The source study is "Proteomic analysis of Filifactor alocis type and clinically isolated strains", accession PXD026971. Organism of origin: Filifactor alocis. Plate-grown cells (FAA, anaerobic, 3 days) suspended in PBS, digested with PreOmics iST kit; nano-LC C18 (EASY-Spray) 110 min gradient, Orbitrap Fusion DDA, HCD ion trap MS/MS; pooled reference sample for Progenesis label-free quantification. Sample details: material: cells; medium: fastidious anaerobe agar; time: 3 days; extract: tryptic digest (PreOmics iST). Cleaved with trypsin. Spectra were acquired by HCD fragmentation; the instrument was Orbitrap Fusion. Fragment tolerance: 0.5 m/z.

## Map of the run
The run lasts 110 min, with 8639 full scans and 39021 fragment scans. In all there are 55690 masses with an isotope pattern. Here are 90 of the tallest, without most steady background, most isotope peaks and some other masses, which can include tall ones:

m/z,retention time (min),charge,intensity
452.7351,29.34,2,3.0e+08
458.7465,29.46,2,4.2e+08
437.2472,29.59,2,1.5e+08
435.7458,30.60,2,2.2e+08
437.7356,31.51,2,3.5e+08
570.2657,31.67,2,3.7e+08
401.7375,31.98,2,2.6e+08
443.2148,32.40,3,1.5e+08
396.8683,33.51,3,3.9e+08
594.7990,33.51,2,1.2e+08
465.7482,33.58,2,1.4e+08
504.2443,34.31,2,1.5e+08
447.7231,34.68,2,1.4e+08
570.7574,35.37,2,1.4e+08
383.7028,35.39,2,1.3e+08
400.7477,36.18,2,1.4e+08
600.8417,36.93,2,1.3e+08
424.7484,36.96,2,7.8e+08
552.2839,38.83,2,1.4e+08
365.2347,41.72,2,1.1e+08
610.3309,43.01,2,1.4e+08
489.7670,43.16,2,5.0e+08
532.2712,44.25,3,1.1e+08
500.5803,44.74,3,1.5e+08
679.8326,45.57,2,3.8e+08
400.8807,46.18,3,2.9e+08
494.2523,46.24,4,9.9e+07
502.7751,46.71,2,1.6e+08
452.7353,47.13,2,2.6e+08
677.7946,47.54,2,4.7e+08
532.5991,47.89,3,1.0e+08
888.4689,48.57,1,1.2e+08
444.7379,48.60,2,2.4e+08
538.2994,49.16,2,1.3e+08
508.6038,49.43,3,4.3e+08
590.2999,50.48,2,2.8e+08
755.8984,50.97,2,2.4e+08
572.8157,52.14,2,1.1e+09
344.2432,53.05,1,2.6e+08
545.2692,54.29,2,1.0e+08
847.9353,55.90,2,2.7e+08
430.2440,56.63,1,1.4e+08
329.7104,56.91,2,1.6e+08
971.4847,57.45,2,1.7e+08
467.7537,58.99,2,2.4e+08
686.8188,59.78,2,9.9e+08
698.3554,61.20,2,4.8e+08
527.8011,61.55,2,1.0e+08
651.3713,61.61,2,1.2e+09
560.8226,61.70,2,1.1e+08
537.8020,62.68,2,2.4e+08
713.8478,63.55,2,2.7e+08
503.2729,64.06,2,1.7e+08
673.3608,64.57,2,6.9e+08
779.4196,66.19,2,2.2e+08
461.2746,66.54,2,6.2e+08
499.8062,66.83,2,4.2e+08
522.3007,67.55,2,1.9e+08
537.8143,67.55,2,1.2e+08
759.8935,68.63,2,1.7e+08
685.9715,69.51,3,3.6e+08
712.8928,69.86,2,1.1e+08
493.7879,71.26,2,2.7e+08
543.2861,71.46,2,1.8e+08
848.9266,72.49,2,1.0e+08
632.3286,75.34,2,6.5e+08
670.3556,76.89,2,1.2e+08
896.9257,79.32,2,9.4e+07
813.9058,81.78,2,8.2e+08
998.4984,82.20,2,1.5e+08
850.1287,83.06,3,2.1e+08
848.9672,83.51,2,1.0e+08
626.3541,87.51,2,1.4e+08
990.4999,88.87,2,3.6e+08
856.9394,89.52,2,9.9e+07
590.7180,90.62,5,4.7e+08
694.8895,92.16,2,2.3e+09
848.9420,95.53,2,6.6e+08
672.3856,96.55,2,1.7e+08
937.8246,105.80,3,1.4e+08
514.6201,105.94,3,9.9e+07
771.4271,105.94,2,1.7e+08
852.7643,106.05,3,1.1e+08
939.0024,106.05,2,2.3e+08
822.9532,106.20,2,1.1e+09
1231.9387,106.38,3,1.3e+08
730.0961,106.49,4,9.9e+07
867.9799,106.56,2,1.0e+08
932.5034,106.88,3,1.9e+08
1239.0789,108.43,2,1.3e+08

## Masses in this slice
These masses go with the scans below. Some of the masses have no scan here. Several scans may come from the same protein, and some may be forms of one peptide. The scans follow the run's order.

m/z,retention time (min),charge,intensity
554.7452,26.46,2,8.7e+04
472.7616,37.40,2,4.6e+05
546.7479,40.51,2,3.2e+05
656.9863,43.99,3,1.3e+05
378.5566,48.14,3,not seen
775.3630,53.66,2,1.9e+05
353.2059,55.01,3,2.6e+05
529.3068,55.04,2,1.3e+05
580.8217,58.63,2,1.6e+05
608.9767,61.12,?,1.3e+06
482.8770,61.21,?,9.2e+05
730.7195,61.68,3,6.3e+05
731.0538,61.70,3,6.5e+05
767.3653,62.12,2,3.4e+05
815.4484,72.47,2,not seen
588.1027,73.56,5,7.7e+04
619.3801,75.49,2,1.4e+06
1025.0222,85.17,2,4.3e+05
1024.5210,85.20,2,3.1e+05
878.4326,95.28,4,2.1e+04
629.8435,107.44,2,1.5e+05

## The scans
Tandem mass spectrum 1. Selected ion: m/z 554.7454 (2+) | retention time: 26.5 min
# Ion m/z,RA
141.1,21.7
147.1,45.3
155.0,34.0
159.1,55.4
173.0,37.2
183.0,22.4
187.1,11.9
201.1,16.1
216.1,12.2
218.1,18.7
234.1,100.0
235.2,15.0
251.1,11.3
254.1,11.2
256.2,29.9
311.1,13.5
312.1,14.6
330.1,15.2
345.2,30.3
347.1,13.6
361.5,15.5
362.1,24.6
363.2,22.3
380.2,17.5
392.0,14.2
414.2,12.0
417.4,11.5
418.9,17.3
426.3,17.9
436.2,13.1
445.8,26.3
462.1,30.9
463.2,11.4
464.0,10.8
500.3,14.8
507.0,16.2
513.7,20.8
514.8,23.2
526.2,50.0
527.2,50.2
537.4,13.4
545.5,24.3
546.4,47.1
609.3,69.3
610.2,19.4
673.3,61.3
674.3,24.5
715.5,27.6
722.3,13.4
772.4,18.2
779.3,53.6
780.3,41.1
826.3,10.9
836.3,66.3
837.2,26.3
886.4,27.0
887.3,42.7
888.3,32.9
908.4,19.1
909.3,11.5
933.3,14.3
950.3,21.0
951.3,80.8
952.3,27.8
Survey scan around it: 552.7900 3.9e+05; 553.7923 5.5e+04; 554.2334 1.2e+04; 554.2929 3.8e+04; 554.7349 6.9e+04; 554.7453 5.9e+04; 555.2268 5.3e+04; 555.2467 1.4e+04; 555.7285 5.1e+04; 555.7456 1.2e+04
Best match: EAEGLM(ox)DEAK [99%]
Source protein: Ribonuclease J (rnj, D6GQI8)
Matched peaks: 147.1 [y1]; 173.0 [a2]; 183.0 [b2-18]; 201.1 [b2]; 218.1 [y2]; 312.1 [b3-18]; 330.1 [b3]; 347.1 [y3]; 462.1 [y4]; 463.2 [y4+i]; 500.3 [b5]; 609.3 [y5]; 610.2 [y5+i]; 722.3 [y6]; 779.3 [y7]; 908.4 [y8]; 909.3 [y8+i]

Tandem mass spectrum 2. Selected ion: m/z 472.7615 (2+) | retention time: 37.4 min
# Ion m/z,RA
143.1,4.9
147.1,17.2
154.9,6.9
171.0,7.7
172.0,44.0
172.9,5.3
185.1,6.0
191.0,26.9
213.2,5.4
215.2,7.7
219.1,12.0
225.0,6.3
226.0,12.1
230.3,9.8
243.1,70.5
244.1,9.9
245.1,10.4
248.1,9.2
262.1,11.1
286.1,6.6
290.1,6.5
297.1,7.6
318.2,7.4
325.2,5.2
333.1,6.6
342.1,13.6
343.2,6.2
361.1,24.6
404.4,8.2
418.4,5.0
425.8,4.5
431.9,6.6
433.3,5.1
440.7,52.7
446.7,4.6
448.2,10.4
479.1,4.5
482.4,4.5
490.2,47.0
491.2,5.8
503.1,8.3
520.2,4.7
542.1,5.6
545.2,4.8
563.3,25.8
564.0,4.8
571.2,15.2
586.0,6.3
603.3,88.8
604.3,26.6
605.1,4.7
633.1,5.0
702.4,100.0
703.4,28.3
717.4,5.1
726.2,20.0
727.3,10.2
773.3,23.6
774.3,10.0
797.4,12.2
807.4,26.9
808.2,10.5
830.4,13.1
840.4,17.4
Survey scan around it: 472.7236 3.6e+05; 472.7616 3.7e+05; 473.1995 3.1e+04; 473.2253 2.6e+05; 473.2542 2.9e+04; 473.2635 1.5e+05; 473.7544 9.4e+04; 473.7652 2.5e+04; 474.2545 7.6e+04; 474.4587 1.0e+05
Best match: NGAVLEVSR [99%]
Source protein: Ribonuclease J (rnj, D6GQI8)
Matched peaks: 154.9 [b2-17]; 172.0 [b2]; 215.2 [a3]; 225.0 [b3-18]; 226.0 [b3-17]; 243.1 [b3]; 245.1 [y2-17]; 262.1 [y2]; 325.2 [b4-17]; 342.1 [b4]; 361.1 [y3]; 490.2 [y4]; 491.2 [y4+i]; 603.3 [y5]; 604.3 [y5+i]; 702.4 [y6]; 703.4 [y6+i]; 773.3 [y7]; 774.3 [y7+i]; 830.4 [y8]

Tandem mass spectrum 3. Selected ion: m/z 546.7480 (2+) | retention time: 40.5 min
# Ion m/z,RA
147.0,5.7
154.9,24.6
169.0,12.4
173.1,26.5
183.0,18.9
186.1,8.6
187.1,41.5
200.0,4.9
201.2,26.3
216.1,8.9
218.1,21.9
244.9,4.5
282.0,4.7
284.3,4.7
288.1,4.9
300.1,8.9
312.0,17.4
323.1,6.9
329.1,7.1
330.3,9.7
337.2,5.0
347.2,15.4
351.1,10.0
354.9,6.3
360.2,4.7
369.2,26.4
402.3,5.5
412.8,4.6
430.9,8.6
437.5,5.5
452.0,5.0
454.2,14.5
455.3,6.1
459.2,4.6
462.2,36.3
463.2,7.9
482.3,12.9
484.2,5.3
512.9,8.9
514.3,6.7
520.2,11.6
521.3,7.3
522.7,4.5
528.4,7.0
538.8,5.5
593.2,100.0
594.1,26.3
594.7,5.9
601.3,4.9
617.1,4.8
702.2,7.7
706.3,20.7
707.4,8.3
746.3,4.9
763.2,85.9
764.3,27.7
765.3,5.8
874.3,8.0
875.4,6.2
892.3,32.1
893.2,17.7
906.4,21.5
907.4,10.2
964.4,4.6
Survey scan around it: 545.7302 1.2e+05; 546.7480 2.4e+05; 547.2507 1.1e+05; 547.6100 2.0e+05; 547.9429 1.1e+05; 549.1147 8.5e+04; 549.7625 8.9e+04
Compared with scan 1, this peptide measures about 15.99 Da lighter. Shared peaks include that scan's y1, y2, y3 and y4. Shifted by that mass: that scan's y5 to 593.2, y6 to 706.3, y7 to 763.2, y8 to 892.3.
Best match: EAEGLMDEAK [99%]
Source protein: Ribonuclease J (rnj, D6GQI8)
Matched peaks: 147.0 [y1]; 173.1 [a2]; 183.0 [b2-18]; 201.2 [b2 or y2-17]; 218.1 [y2]; 312.0 [b3-18]; 329.1 [y3-18]; 330.3 [b3 or y3-17]; 347.2 [y3]; 369.2 [b4-18]; 462.2 [y4]; 463.2 [y4+i]; 482.3 [b5-18 or y9^2]; 593.2 [y5]; 594.1 [y5+i]; 706.3 [y6]; 707.4 [y6+i]; 763.2 [y7]; 764.3 [y7+i]; 874.3 [y8-18]; 892.3 [y8]; 893.2 [y8+i]

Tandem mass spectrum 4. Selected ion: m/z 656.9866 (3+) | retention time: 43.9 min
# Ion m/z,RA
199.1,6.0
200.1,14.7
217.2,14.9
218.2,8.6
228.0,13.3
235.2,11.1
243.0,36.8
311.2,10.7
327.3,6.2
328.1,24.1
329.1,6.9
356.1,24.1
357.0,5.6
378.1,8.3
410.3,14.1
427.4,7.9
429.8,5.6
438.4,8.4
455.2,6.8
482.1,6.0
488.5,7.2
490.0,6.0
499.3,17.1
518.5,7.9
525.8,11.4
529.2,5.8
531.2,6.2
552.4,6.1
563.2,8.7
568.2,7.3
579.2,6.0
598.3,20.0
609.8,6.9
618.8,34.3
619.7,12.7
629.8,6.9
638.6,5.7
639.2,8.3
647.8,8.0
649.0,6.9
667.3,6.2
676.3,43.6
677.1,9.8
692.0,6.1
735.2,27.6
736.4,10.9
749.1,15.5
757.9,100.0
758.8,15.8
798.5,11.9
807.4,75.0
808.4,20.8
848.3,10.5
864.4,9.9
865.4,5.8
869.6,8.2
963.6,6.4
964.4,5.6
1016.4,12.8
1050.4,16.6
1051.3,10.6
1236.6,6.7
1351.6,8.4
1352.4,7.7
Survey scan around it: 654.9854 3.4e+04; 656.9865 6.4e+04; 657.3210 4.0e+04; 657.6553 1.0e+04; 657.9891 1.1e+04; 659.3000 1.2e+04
Best match: GANIVYDGESDIHVSGHAK [99%]
Source protein: Ribonuclease J (rnj, D6GQI8)
Matched peaks: 200.1 [y2-18]; 228.0 [b5^2]; 243.0 [b3]; 328.1 [a4]; 356.1 [b4]; 357.0 [b4+i]; 455.2 [b5]; 499.3 [y5]; 525.8 [y10^2]; 598.3 [y6]; 618.8 [y12^2]; 667.3 [y13-18^2]; 676.3 [y13^2]; 735.2 [y7]; 736.4 [y7+i]; 757.9 [y14^2]; 807.4 [y15^2]; 848.3 [y8]; 864.4 [y16^2]; 963.6 [y9]; 1050.4 [y10]; 1051.3 [y10+i]; 1236.6 [y12]; 1351.6 [y13]; 1352.4 [y13+i]

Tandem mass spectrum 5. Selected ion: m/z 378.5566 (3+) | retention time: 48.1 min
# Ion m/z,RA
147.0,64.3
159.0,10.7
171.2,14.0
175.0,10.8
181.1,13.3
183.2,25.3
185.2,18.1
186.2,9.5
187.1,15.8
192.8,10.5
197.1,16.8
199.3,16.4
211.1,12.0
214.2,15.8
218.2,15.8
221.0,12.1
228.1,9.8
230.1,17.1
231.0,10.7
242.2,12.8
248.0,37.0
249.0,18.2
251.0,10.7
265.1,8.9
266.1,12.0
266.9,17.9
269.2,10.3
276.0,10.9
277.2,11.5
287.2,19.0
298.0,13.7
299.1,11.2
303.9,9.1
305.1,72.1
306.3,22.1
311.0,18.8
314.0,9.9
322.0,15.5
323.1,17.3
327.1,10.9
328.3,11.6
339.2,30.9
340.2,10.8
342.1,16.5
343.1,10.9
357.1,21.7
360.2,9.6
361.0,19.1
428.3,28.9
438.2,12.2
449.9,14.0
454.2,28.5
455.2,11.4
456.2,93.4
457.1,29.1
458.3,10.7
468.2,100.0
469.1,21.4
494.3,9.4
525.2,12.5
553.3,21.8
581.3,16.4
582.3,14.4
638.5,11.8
Best match: KLDVPIYGTK [99%]
Source protein: Ribonuclease J (rnj, D6GQI8)
Matched peaks: 147.0 [y1]; 230.1 [y2-18]; 242.2 [b2]; 248.0 [y2]; 277.2 [b5^2]; 305.1 [y3]; 339.2 [b3-18]; 357.1 [b3]; 456.2 [b4]; 457.1 [b4+i]; 468.2 [y4]; 469.1 [y4+i]; 494.3 [b9^2 or y9-18^2]; 553.3 [b5]; 581.3 [y5]

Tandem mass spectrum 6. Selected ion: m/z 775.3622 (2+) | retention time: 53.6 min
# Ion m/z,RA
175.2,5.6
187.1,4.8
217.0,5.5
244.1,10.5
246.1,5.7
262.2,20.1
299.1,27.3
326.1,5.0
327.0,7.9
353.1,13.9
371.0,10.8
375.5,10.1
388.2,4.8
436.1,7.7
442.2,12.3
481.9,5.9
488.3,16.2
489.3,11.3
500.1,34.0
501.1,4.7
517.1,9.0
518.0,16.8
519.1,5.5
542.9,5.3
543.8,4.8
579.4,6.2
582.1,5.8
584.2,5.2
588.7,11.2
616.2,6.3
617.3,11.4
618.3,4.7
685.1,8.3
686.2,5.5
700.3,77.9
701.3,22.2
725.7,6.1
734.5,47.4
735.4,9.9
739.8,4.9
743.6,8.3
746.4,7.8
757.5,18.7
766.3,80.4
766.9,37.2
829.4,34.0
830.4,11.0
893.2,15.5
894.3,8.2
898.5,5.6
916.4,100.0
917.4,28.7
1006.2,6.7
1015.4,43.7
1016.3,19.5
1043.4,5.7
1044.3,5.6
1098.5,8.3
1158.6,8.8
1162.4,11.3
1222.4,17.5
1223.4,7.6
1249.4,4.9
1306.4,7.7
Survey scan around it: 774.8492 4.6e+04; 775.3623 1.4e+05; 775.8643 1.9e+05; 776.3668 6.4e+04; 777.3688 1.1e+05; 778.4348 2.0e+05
Best match: QDGSM(ox)VSEPDIISR [99%]
Source protein: Ribonuclease J (rnj, D6GQI8)
Matched peaks: 175.2 [y1]; 244.1 [b2]; 262.2 [y2]; 371.0 [b4-17]; 375.5 [y3]; 388.2 [b4]; 488.3 [y4]; 517.1 [b5-18]; 518.0 [b5-17]; 519.1 [b5-17+i]; 616.2 [b6-18]; 617.3 [b6-17]; 618.3 [b6-17+i]; 700.3 [y6]; 701.3 [y6+i]; 766.3 [prec-18^2]; 829.4 [y7]; 830.4 [y7+i]; 898.5 [y8-18]; 916.4 [y8]; 917.4 [y8+i]; 1015.4 [y9]; 1016.3 [y9+i]; 1162.4 [y10]; 1249.4 [y11]; 1306.4 [y12]

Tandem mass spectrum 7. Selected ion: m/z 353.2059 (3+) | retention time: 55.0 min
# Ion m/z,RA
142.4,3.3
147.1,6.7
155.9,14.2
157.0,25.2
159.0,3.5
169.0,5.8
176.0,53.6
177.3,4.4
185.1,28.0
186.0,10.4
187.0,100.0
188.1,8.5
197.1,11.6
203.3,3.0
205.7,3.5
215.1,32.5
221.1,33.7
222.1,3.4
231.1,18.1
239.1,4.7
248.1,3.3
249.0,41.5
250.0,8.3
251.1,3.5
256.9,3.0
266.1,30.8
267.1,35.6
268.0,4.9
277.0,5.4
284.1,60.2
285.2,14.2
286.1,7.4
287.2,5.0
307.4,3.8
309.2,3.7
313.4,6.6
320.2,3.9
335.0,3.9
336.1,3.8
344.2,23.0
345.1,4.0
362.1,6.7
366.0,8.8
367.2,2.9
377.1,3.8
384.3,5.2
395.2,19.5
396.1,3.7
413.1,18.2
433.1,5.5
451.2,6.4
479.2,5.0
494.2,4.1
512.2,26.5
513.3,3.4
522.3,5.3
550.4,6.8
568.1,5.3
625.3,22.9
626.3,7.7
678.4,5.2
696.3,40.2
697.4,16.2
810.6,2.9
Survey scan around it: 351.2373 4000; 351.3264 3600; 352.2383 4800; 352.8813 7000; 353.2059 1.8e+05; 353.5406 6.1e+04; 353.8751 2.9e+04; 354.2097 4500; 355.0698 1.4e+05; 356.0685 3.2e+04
Best match: FTLALVEHK [99%]
Source protein: Ribonuclease J (rnj, D6GQI8)
Matched peaks: 147.1 [y1]; 221.1 [a2]; 231.1 [b2-18]; 249.0 [b2]; 266.1 [y2-18]; 267.1 [y2-17]; 284.1 [y2]; 344.2 [b3-18]; 362.1 [b3]; 395.2 [y3-18]; 413.1 [y3]; 433.1 [b4]; 512.2 [y4]; 513.3 [y4+i]; 625.3 [y5]; 626.3 [y5+i]; 696.3 [y6]; 697.4 [y6+i]

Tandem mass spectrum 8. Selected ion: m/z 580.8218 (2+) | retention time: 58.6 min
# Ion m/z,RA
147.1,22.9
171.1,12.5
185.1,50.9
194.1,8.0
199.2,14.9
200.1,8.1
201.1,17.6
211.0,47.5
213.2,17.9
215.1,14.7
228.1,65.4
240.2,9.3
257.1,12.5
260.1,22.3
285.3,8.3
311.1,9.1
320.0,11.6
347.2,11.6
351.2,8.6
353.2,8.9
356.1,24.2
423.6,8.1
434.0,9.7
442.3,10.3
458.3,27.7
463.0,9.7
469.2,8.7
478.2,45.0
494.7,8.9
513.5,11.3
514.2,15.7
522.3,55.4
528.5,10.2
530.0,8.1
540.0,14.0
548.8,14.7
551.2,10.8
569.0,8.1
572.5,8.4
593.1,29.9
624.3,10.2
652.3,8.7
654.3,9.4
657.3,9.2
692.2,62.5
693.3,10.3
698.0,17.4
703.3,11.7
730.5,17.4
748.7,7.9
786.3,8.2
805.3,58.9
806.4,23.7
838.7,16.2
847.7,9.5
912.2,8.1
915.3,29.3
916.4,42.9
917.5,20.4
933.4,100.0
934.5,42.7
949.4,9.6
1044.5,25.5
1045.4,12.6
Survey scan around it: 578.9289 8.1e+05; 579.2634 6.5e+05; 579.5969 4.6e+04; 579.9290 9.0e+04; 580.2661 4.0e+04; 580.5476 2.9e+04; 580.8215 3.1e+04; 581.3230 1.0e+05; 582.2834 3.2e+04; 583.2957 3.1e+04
Best match: VQQIVDMSIK [99%]
Source protein: Ribonuclease J (rnj, D6GQI8)
Matched peaks: 147.1 [y1]; 211.0 [b2-17]; 228.1 [b2]; 260.1 [y2]; 347.2 [y3]; 356.1 [b3]; 469.2 [b4]; 478.2 [y4]; 551.2 [b5-17]; 593.1 [y5]; 692.2 [y6]; 693.3 [y6+i]; 805.3 [y7]; 806.4 [y7+i]; 933.4 [y8]; 934.5 [y8+i]; 1044.5 [y9-17]; 1045.4 [y9-17+i]

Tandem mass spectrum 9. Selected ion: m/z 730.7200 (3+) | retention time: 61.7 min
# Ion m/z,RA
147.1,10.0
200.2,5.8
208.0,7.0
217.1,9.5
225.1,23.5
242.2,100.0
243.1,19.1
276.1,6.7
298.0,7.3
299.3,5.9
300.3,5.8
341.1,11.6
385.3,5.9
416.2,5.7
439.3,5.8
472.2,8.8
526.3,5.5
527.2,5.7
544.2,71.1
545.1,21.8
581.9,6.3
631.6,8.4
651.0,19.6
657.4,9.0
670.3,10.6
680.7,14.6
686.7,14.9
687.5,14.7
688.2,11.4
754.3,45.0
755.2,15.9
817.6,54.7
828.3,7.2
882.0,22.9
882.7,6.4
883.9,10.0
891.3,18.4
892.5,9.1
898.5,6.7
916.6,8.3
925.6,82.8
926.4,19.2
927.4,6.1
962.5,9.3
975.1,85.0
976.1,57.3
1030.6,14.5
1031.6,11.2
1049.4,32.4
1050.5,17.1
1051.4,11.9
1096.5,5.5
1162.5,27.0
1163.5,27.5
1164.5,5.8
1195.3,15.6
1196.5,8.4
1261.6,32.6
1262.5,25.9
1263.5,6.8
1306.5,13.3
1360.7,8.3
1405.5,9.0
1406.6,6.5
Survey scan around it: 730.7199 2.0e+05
Best match: IQVSEGDTVVLSAHPIPGNEK [99%]
Source protein: Ribonuclease J (rnj, D6GQI8)
Matched peaks: 147.1 [y1]; 225.1 [b2-17]; 242.2 [b2]; 276.1 [y2]; 341.1 [b3]; 527.2 [y5-17]; 544.2 [y5]; 545.1 [y5+i]; 581.9 [y11^2]; 631.6 [y12^2]; 680.7 [y13^2]; 754.3 [y7]; 755.2 [y7+i]; 817.6 [y16^2]; 882.0 [y17^2]; 891.3 [y8]; 892.5 [y8+i]; 925.6 [y18^2]; 962.5 [y9]; 975.1 [y19^2]; 1049.4 [y10]; 1050.5 [y10+i]; 1162.5 [y11]; 1261.6 [y12]; 1262.5 [y12+i]; 1360.7 [y13]

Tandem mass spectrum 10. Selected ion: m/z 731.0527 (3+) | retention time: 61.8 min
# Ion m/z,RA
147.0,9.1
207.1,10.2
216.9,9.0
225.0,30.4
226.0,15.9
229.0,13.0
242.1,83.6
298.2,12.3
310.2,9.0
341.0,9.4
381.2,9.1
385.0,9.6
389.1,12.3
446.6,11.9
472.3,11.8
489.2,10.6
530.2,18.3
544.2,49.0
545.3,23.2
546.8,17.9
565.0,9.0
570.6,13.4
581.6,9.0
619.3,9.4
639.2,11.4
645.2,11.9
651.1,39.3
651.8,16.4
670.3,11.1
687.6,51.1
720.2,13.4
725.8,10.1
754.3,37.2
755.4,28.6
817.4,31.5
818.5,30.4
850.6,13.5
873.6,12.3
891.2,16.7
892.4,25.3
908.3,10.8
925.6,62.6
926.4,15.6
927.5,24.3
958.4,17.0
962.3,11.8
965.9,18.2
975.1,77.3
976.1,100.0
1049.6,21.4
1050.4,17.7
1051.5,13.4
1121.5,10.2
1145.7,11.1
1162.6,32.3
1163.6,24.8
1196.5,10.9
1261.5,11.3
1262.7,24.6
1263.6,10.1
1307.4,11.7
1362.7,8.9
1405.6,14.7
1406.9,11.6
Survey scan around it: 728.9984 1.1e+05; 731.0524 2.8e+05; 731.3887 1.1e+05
Best match: IQVSEGDTVVLSAHPIPGNEK picked at isotope +1 [99%]
Source protein: Ribonuclease J (rnj, D6GQI8)
Matched peaks: 147.0 [y1]; 225.0 [b2-17]; 242.1 [b2]; 341.0 [b3]; 544.2 [y5]; 545.3 [y5+i]; 581.6 [y11^2]; 754.3 [y7]; 817.4 [y16^2]; 925.6 [y18^2]; 958.4 [b19^2]; 962.3 [y9]; 965.9 [y19-18^2]; 975.1 [y19^2]; 1049.6 [y10]; 1050.4 [y10+i]; 1162.6 [y11]; 1163.6 [y11+i]; 1261.5 [y12]

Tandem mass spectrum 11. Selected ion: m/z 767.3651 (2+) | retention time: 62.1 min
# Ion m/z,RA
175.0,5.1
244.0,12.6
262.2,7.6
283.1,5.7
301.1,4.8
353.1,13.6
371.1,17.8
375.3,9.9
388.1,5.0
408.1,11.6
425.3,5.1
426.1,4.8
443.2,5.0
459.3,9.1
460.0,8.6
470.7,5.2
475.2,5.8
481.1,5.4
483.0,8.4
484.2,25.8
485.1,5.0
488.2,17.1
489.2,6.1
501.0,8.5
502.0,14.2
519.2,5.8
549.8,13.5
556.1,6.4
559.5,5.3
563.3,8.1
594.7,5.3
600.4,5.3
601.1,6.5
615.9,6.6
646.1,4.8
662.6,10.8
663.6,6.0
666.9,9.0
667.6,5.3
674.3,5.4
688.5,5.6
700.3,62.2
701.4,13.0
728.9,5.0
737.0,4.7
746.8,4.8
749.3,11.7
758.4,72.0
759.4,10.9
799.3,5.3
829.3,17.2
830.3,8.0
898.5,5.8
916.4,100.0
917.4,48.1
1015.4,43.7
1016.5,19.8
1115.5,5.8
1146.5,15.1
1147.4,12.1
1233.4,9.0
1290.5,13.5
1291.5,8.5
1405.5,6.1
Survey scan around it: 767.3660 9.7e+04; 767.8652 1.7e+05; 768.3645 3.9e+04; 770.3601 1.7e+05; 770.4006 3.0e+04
Relative to scan 6, this peptide measures about 15.99 Da lighter. Shared peaks include that scan's y1, y2, y3, y4, y6, y7, y8 and y9. Shifted by that mass: scan 6's y10 to 1146.5, y11 to 1233.4, y12 to 1290.5.
Best match: QDGSMVSEPDIISR [99%]
Source protein: Ribonuclease J (rnj, D6GQI8)
Matched peaks: 175.0 [y1]; 244.0 [b2 or y2-18]; 262.2 [y2]; 283.1 [b3-18]; 301.1 [b3]; 371.1 [b4-17]; 375.3 [y3]; 388.1 [b4]; 488.2 [y4]; 489.2 [y4+i]; 501.0 [b5-18]; 502.0 [b5-17]; 519.2 [b5]; 601.1 [b6-17]; 700.3 [y6]; 701.4 [y6+i]; 758.4 [prec-18^2]; 829.3 [y7]; 830.3 [y7+i]; 898.5 [y8-18]; 916.4 [y8]; 917.4 [y8+i]; 1015.4 [y9]; 1016.5 [y9+i]; 1146.5 [y10]; 1147.4 [y10+i]; 1233.4 [y11]; 1290.5 [y12]; 1291.5 [y12+i]; 1405.5 [y13]

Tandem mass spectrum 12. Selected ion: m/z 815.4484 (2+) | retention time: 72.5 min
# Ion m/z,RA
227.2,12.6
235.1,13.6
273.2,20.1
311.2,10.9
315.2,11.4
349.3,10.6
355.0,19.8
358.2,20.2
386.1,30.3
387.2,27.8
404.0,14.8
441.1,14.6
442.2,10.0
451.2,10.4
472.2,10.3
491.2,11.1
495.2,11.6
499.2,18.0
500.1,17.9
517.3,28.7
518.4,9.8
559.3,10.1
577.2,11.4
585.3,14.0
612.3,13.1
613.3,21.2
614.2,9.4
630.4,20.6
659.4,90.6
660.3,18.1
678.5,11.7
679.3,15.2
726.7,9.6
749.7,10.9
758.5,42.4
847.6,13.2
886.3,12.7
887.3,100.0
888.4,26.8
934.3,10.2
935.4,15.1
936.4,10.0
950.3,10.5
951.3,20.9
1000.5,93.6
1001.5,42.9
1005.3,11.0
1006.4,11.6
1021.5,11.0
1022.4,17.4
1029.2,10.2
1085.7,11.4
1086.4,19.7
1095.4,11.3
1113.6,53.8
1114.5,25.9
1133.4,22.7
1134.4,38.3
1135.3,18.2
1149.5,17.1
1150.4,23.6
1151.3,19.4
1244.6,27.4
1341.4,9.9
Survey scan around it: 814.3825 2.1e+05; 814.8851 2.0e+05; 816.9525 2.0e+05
Best match: ISNAMLIEVPAGTSVK [99%]
Source protein: Ribonuclease J (rnj, D6GQI8)
Matched peaks: 315.2 [b3]; 358.2 [a4]; 386.1 [b4]; 491.2 [y5]; 499.2 [b5-18]; 517.3 [b5]; 518.4 [b5+i]; 612.3 [b6-18]; 613.3 [b6-17]; 614.2 [b6-17+i]; 630.4 [b6]; 659.4 [y7]; 660.3 [y7+i]; 758.5 [y8]; 887.3 [y9]; 888.4 [y9+i]; 1000.5 [y10]; 1001.5 [y10+i]; 1113.6 [y11]; 1114.5 [y11+i]; 1244.6 [y12]

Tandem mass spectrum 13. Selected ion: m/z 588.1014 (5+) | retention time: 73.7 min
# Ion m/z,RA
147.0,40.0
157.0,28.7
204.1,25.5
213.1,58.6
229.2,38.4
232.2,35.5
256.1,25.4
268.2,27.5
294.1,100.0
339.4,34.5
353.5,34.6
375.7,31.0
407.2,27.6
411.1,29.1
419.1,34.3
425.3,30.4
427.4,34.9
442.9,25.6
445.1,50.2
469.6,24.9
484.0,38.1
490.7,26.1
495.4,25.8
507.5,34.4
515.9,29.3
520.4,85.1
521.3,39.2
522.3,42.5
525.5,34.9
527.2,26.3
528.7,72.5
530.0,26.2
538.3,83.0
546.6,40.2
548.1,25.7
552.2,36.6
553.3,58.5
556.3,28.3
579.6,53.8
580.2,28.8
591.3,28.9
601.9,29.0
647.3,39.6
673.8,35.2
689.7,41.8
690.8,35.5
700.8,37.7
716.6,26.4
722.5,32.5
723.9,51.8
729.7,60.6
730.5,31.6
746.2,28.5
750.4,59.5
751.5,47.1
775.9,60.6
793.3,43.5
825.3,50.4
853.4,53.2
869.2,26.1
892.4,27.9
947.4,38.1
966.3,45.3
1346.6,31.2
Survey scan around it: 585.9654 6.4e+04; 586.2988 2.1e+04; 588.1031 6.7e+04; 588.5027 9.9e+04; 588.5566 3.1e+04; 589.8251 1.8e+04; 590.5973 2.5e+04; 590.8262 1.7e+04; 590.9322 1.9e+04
Best match: VTHSIPDSC(cam)ALAVHTPLGIIYHSGDFK picked at isotope +1 [99%]
Source protein: Ribonuclease J (rnj, D6GQI8)
Matched peaks: 147.0 [y1]; 213.1 [b4^2]; 294.1 [y2]; 375.7 [b7^2]; 407.2 [b4-18]; 419.1 [b8^2]; 425.3 [b4]; 427.4 [y7^2]; 538.3 [b5]; 553.3 [y5]; 591.3 [b11^2]; 647.3 [y18^3]; 700.8 [y19^3]; 729.7 [y20^3]; 750.4 [b7]; 793.3 [y14^2]; 853.4 [y7]; 869.2 [y16-18^2]; 966.3 [y8]; 1346.6 [y12]

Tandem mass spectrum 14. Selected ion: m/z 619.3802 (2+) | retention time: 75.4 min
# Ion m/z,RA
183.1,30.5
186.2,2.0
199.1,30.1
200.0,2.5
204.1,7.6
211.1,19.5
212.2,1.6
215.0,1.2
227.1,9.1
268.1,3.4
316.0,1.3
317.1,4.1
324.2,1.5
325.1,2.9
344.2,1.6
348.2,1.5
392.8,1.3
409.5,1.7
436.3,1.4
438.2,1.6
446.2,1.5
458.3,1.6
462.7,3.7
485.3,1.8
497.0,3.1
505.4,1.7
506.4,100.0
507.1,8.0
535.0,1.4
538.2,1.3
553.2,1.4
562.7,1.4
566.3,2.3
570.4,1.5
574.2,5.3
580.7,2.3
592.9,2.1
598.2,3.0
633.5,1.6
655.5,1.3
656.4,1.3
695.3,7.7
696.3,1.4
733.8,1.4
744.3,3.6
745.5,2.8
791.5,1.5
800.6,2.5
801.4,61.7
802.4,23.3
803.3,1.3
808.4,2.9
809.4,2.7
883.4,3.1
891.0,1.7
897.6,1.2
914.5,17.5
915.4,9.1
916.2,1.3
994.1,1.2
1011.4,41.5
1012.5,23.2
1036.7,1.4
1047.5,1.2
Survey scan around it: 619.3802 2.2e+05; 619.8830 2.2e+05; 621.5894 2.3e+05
Best match: IIPLGGLQEIGK [99%]
Source protein: Ribonuclease J (rnj, D6GQI8)
Matched peaks: 199.1 [a2]; 204.1 [y2]; 227.1 [b2]; 317.1 [y3]; 506.4 [y10^2]; 574.2 [y5]; 744.3 [y7]; 801.4 [y8]; 802.4 [y8+i]; 914.5 [y9]; 915.4 [y9+i]; 1011.4 [y10]; 1012.5 [y10+i]

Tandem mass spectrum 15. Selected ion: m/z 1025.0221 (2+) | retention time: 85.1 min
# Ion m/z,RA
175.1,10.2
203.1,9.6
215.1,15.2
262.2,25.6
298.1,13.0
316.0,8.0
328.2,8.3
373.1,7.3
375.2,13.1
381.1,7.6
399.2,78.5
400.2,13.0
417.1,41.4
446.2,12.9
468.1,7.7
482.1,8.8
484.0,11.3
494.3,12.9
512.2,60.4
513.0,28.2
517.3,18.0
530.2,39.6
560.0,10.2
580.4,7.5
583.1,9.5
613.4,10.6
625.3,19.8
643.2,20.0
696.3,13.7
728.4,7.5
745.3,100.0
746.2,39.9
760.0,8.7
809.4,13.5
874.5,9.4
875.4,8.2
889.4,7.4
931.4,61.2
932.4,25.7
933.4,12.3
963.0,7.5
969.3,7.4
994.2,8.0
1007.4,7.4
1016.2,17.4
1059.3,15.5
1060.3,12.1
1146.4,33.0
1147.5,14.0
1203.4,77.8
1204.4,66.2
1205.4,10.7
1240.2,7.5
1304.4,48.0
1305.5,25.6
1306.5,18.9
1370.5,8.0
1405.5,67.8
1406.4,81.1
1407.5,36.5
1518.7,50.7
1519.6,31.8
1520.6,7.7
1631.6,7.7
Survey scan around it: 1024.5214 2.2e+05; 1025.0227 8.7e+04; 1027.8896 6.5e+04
Best match: DSLTIITTGSQGEPMAALSR picked at isotope +1 [99%]
Source protein: Ribonuclease J (rnj, D6GQI8)
Matched peaks: 175.1 [y1 or a2]; 203.1 [b2]; 262.2 [y2]; 298.1 [b3-18]; 316.0 [b3]; 375.2 [y3]; 399.2 [b4-18]; 400.2 [b4-18+i]; 417.1 [b4]; 446.2 [y4]; 512.2 [b5-18]; 517.3 [y5]; 530.2 [b5]; 625.3 [b6-18]; 643.2 [b6]; 728.4 [y7-17]; 745.3 [y7]; 746.2 [y7+i]; 760.0 [y15^2]; 874.5 [y8 or a9]; 931.4 [y9]; 932.4 [y9+i]; 1059.3 [y10]; 1060.3 [y10+i]; 1146.4 [y11]; 1147.5 [y11+i]; 1203.4 [y12]; 1204.4 [y12+i]; 1304.4 [y13]; 1305.5 [y13+i]; 1405.5 [y14]; 1518.7 [y15]; 1519.6 [y15+i]; 1631.6 [y16]

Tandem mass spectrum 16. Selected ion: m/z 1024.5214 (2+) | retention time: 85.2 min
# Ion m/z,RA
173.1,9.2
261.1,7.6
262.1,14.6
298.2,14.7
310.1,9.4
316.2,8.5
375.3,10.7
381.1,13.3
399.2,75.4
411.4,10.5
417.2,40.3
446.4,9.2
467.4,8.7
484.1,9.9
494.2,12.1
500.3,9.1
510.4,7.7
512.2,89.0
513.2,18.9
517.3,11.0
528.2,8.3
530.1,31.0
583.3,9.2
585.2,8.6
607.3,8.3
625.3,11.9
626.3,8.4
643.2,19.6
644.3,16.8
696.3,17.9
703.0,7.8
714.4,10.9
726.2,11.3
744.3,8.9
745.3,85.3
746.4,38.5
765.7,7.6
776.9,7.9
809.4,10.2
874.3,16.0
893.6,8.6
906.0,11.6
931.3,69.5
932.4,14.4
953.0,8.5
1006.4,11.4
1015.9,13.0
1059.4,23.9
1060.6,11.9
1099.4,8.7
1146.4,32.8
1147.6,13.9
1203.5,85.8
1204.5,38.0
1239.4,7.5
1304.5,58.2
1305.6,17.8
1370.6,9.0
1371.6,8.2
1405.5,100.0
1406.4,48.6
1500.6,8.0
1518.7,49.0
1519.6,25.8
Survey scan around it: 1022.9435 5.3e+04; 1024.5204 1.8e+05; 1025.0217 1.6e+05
Best match: DSLTIITTGSQGEPMAALSR [99%]
Source protein: Ribonuclease J (rnj, D6GQI8)
Matched peaks: 262.1 [y2]; 316.2 [b3]; 375.3 [y3]; 399.2 [b4-18]; 417.2 [b4]; 512.2 [b5-18]; 513.2 [b5-18+i]; 517.3 [y5]; 530.1 [b5]; 625.3 [b6-18]; 643.2 [b6]; 726.2 [b7-18]; 744.3 [b7]; 745.3 [y7]; 746.4 [y7+i]; 874.3 [y8]; 931.3 [y9]; 932.4 [y9+i]; 1059.4 [y10]; 1060.6 [y10+i]; 1099.4 [b11-18]; 1146.4 [y11]; 1147.6 [y11+i]; 1203.5 [y12]; 1204.5 [y12+i]; 1304.5 [y13]; 1305.6 [y13+i]; 1405.5 [y14]; 1406.4 [y14+i]; 1500.6 [y15-18]; 1518.7 [y15]; 1519.6 [y15+i]

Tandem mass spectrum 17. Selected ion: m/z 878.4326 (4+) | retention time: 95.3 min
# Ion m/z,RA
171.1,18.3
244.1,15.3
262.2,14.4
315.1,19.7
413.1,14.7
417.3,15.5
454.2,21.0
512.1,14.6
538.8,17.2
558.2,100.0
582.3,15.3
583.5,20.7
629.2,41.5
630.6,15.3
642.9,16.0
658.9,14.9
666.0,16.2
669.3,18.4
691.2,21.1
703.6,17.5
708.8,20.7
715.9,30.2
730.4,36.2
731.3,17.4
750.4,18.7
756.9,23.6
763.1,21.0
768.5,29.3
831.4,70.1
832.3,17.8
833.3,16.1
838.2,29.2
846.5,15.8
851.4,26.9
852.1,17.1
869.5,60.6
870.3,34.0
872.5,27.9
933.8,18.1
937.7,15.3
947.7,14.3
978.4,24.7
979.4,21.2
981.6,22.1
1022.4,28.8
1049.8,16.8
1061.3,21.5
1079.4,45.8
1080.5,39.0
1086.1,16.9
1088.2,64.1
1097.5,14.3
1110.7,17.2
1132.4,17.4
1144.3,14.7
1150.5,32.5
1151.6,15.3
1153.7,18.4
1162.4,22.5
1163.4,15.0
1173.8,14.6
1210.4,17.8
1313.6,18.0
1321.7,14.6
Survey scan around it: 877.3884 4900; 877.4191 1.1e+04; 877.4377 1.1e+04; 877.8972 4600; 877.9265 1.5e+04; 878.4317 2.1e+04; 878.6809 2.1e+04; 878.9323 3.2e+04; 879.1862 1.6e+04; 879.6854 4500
Best match: unidentified

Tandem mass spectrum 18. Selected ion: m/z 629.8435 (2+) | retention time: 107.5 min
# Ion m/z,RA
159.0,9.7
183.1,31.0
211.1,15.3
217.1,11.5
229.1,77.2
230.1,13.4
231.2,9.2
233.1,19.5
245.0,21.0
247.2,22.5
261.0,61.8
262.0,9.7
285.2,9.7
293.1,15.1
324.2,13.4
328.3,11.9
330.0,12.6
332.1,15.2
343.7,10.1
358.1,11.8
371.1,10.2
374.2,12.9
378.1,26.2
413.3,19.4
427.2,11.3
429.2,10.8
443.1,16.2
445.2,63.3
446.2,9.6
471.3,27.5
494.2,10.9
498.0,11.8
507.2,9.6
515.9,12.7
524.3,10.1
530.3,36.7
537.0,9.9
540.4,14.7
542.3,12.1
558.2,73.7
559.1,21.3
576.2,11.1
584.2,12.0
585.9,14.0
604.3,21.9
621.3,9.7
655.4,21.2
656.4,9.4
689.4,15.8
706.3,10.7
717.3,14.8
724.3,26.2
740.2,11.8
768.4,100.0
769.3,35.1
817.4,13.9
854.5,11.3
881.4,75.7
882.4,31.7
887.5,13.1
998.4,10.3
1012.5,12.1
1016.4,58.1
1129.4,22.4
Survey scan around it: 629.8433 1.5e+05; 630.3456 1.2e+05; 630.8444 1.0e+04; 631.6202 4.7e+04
Best match: SPM(ox)ILPIIMEV [99%]
Source protein: Ribonuclease J (rnj, D6GQI8)
Matched peaks: 229.1 [y2-18]; 247.2 [y2]; 332.1 [b3]; 378.1 [y3]; 427.2 [b4-18]; 445.2 [b4]; 446.2 [b4+i]; 558.2 [b5]; 559.1 [b5+i]; 604.3 [y5]; 655.4 [b6]; 656.4 [b6+i]; 768.4 [b7]; 769.3 [b7+i]; 881.4 [b8]; 882.4 [b8+i]; 1012.5 [b9]

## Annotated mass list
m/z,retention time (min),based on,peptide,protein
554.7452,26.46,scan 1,EAEGLM(ox)DEAK,rnj
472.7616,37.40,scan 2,NGAVLEVSR,rnj
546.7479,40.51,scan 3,EAEGLMDEAK,rnj
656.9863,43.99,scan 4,GANIVYDGESDIHVSGHAK,rnj
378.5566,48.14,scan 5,KLDVPIYGTK,rnj
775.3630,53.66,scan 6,QDGSM(ox)VSEPDIISR,rnj
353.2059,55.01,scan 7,FTLALVEHK,rnj
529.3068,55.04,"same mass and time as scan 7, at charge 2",FTLALVEHK,rnj
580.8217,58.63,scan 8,VQQIVDMSIK,rnj
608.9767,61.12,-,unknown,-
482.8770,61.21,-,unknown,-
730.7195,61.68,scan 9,IQVSEGDTVVLSAHPIPGNEK,rnj
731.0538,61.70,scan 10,IQVSEGDTVVLSAHPIPGNEK picked at isotope +1,rnj
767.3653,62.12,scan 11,QDGSMVSEPDIISR,rnj
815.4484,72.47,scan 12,ISNAMLIEVPAGTSVK,rnj
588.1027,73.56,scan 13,VTHSIPDSC(cam)ALAVHTPLGIIYHSGDFK picked at isotope +1,rnj
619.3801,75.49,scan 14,IIPLGGLQEIGK,rnj
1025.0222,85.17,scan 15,DSLTIITTGSQGEPMAALSR picked at isotope +1,rnj
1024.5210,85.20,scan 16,DSLTIITTGSQGEPMAALSR,rnj
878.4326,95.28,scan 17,unknown,-
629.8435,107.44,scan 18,SPM(ox)ILPIIMEV,rnj

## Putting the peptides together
- Scans 1, 2, 3, 4, 5, 6, 7, 8, 9, 10, 11, 12, 13, 14, 15, 16 and 18: 13 peptides of Ribonuclease J (rnj, D6GQI8). These scans cover residues 10-21, 88-106, 112-127, 138-164, 238-247, 291-310, 319-339, 352-370, 418-426, 476-489, 496-505 and 545-555 of its 555 residues.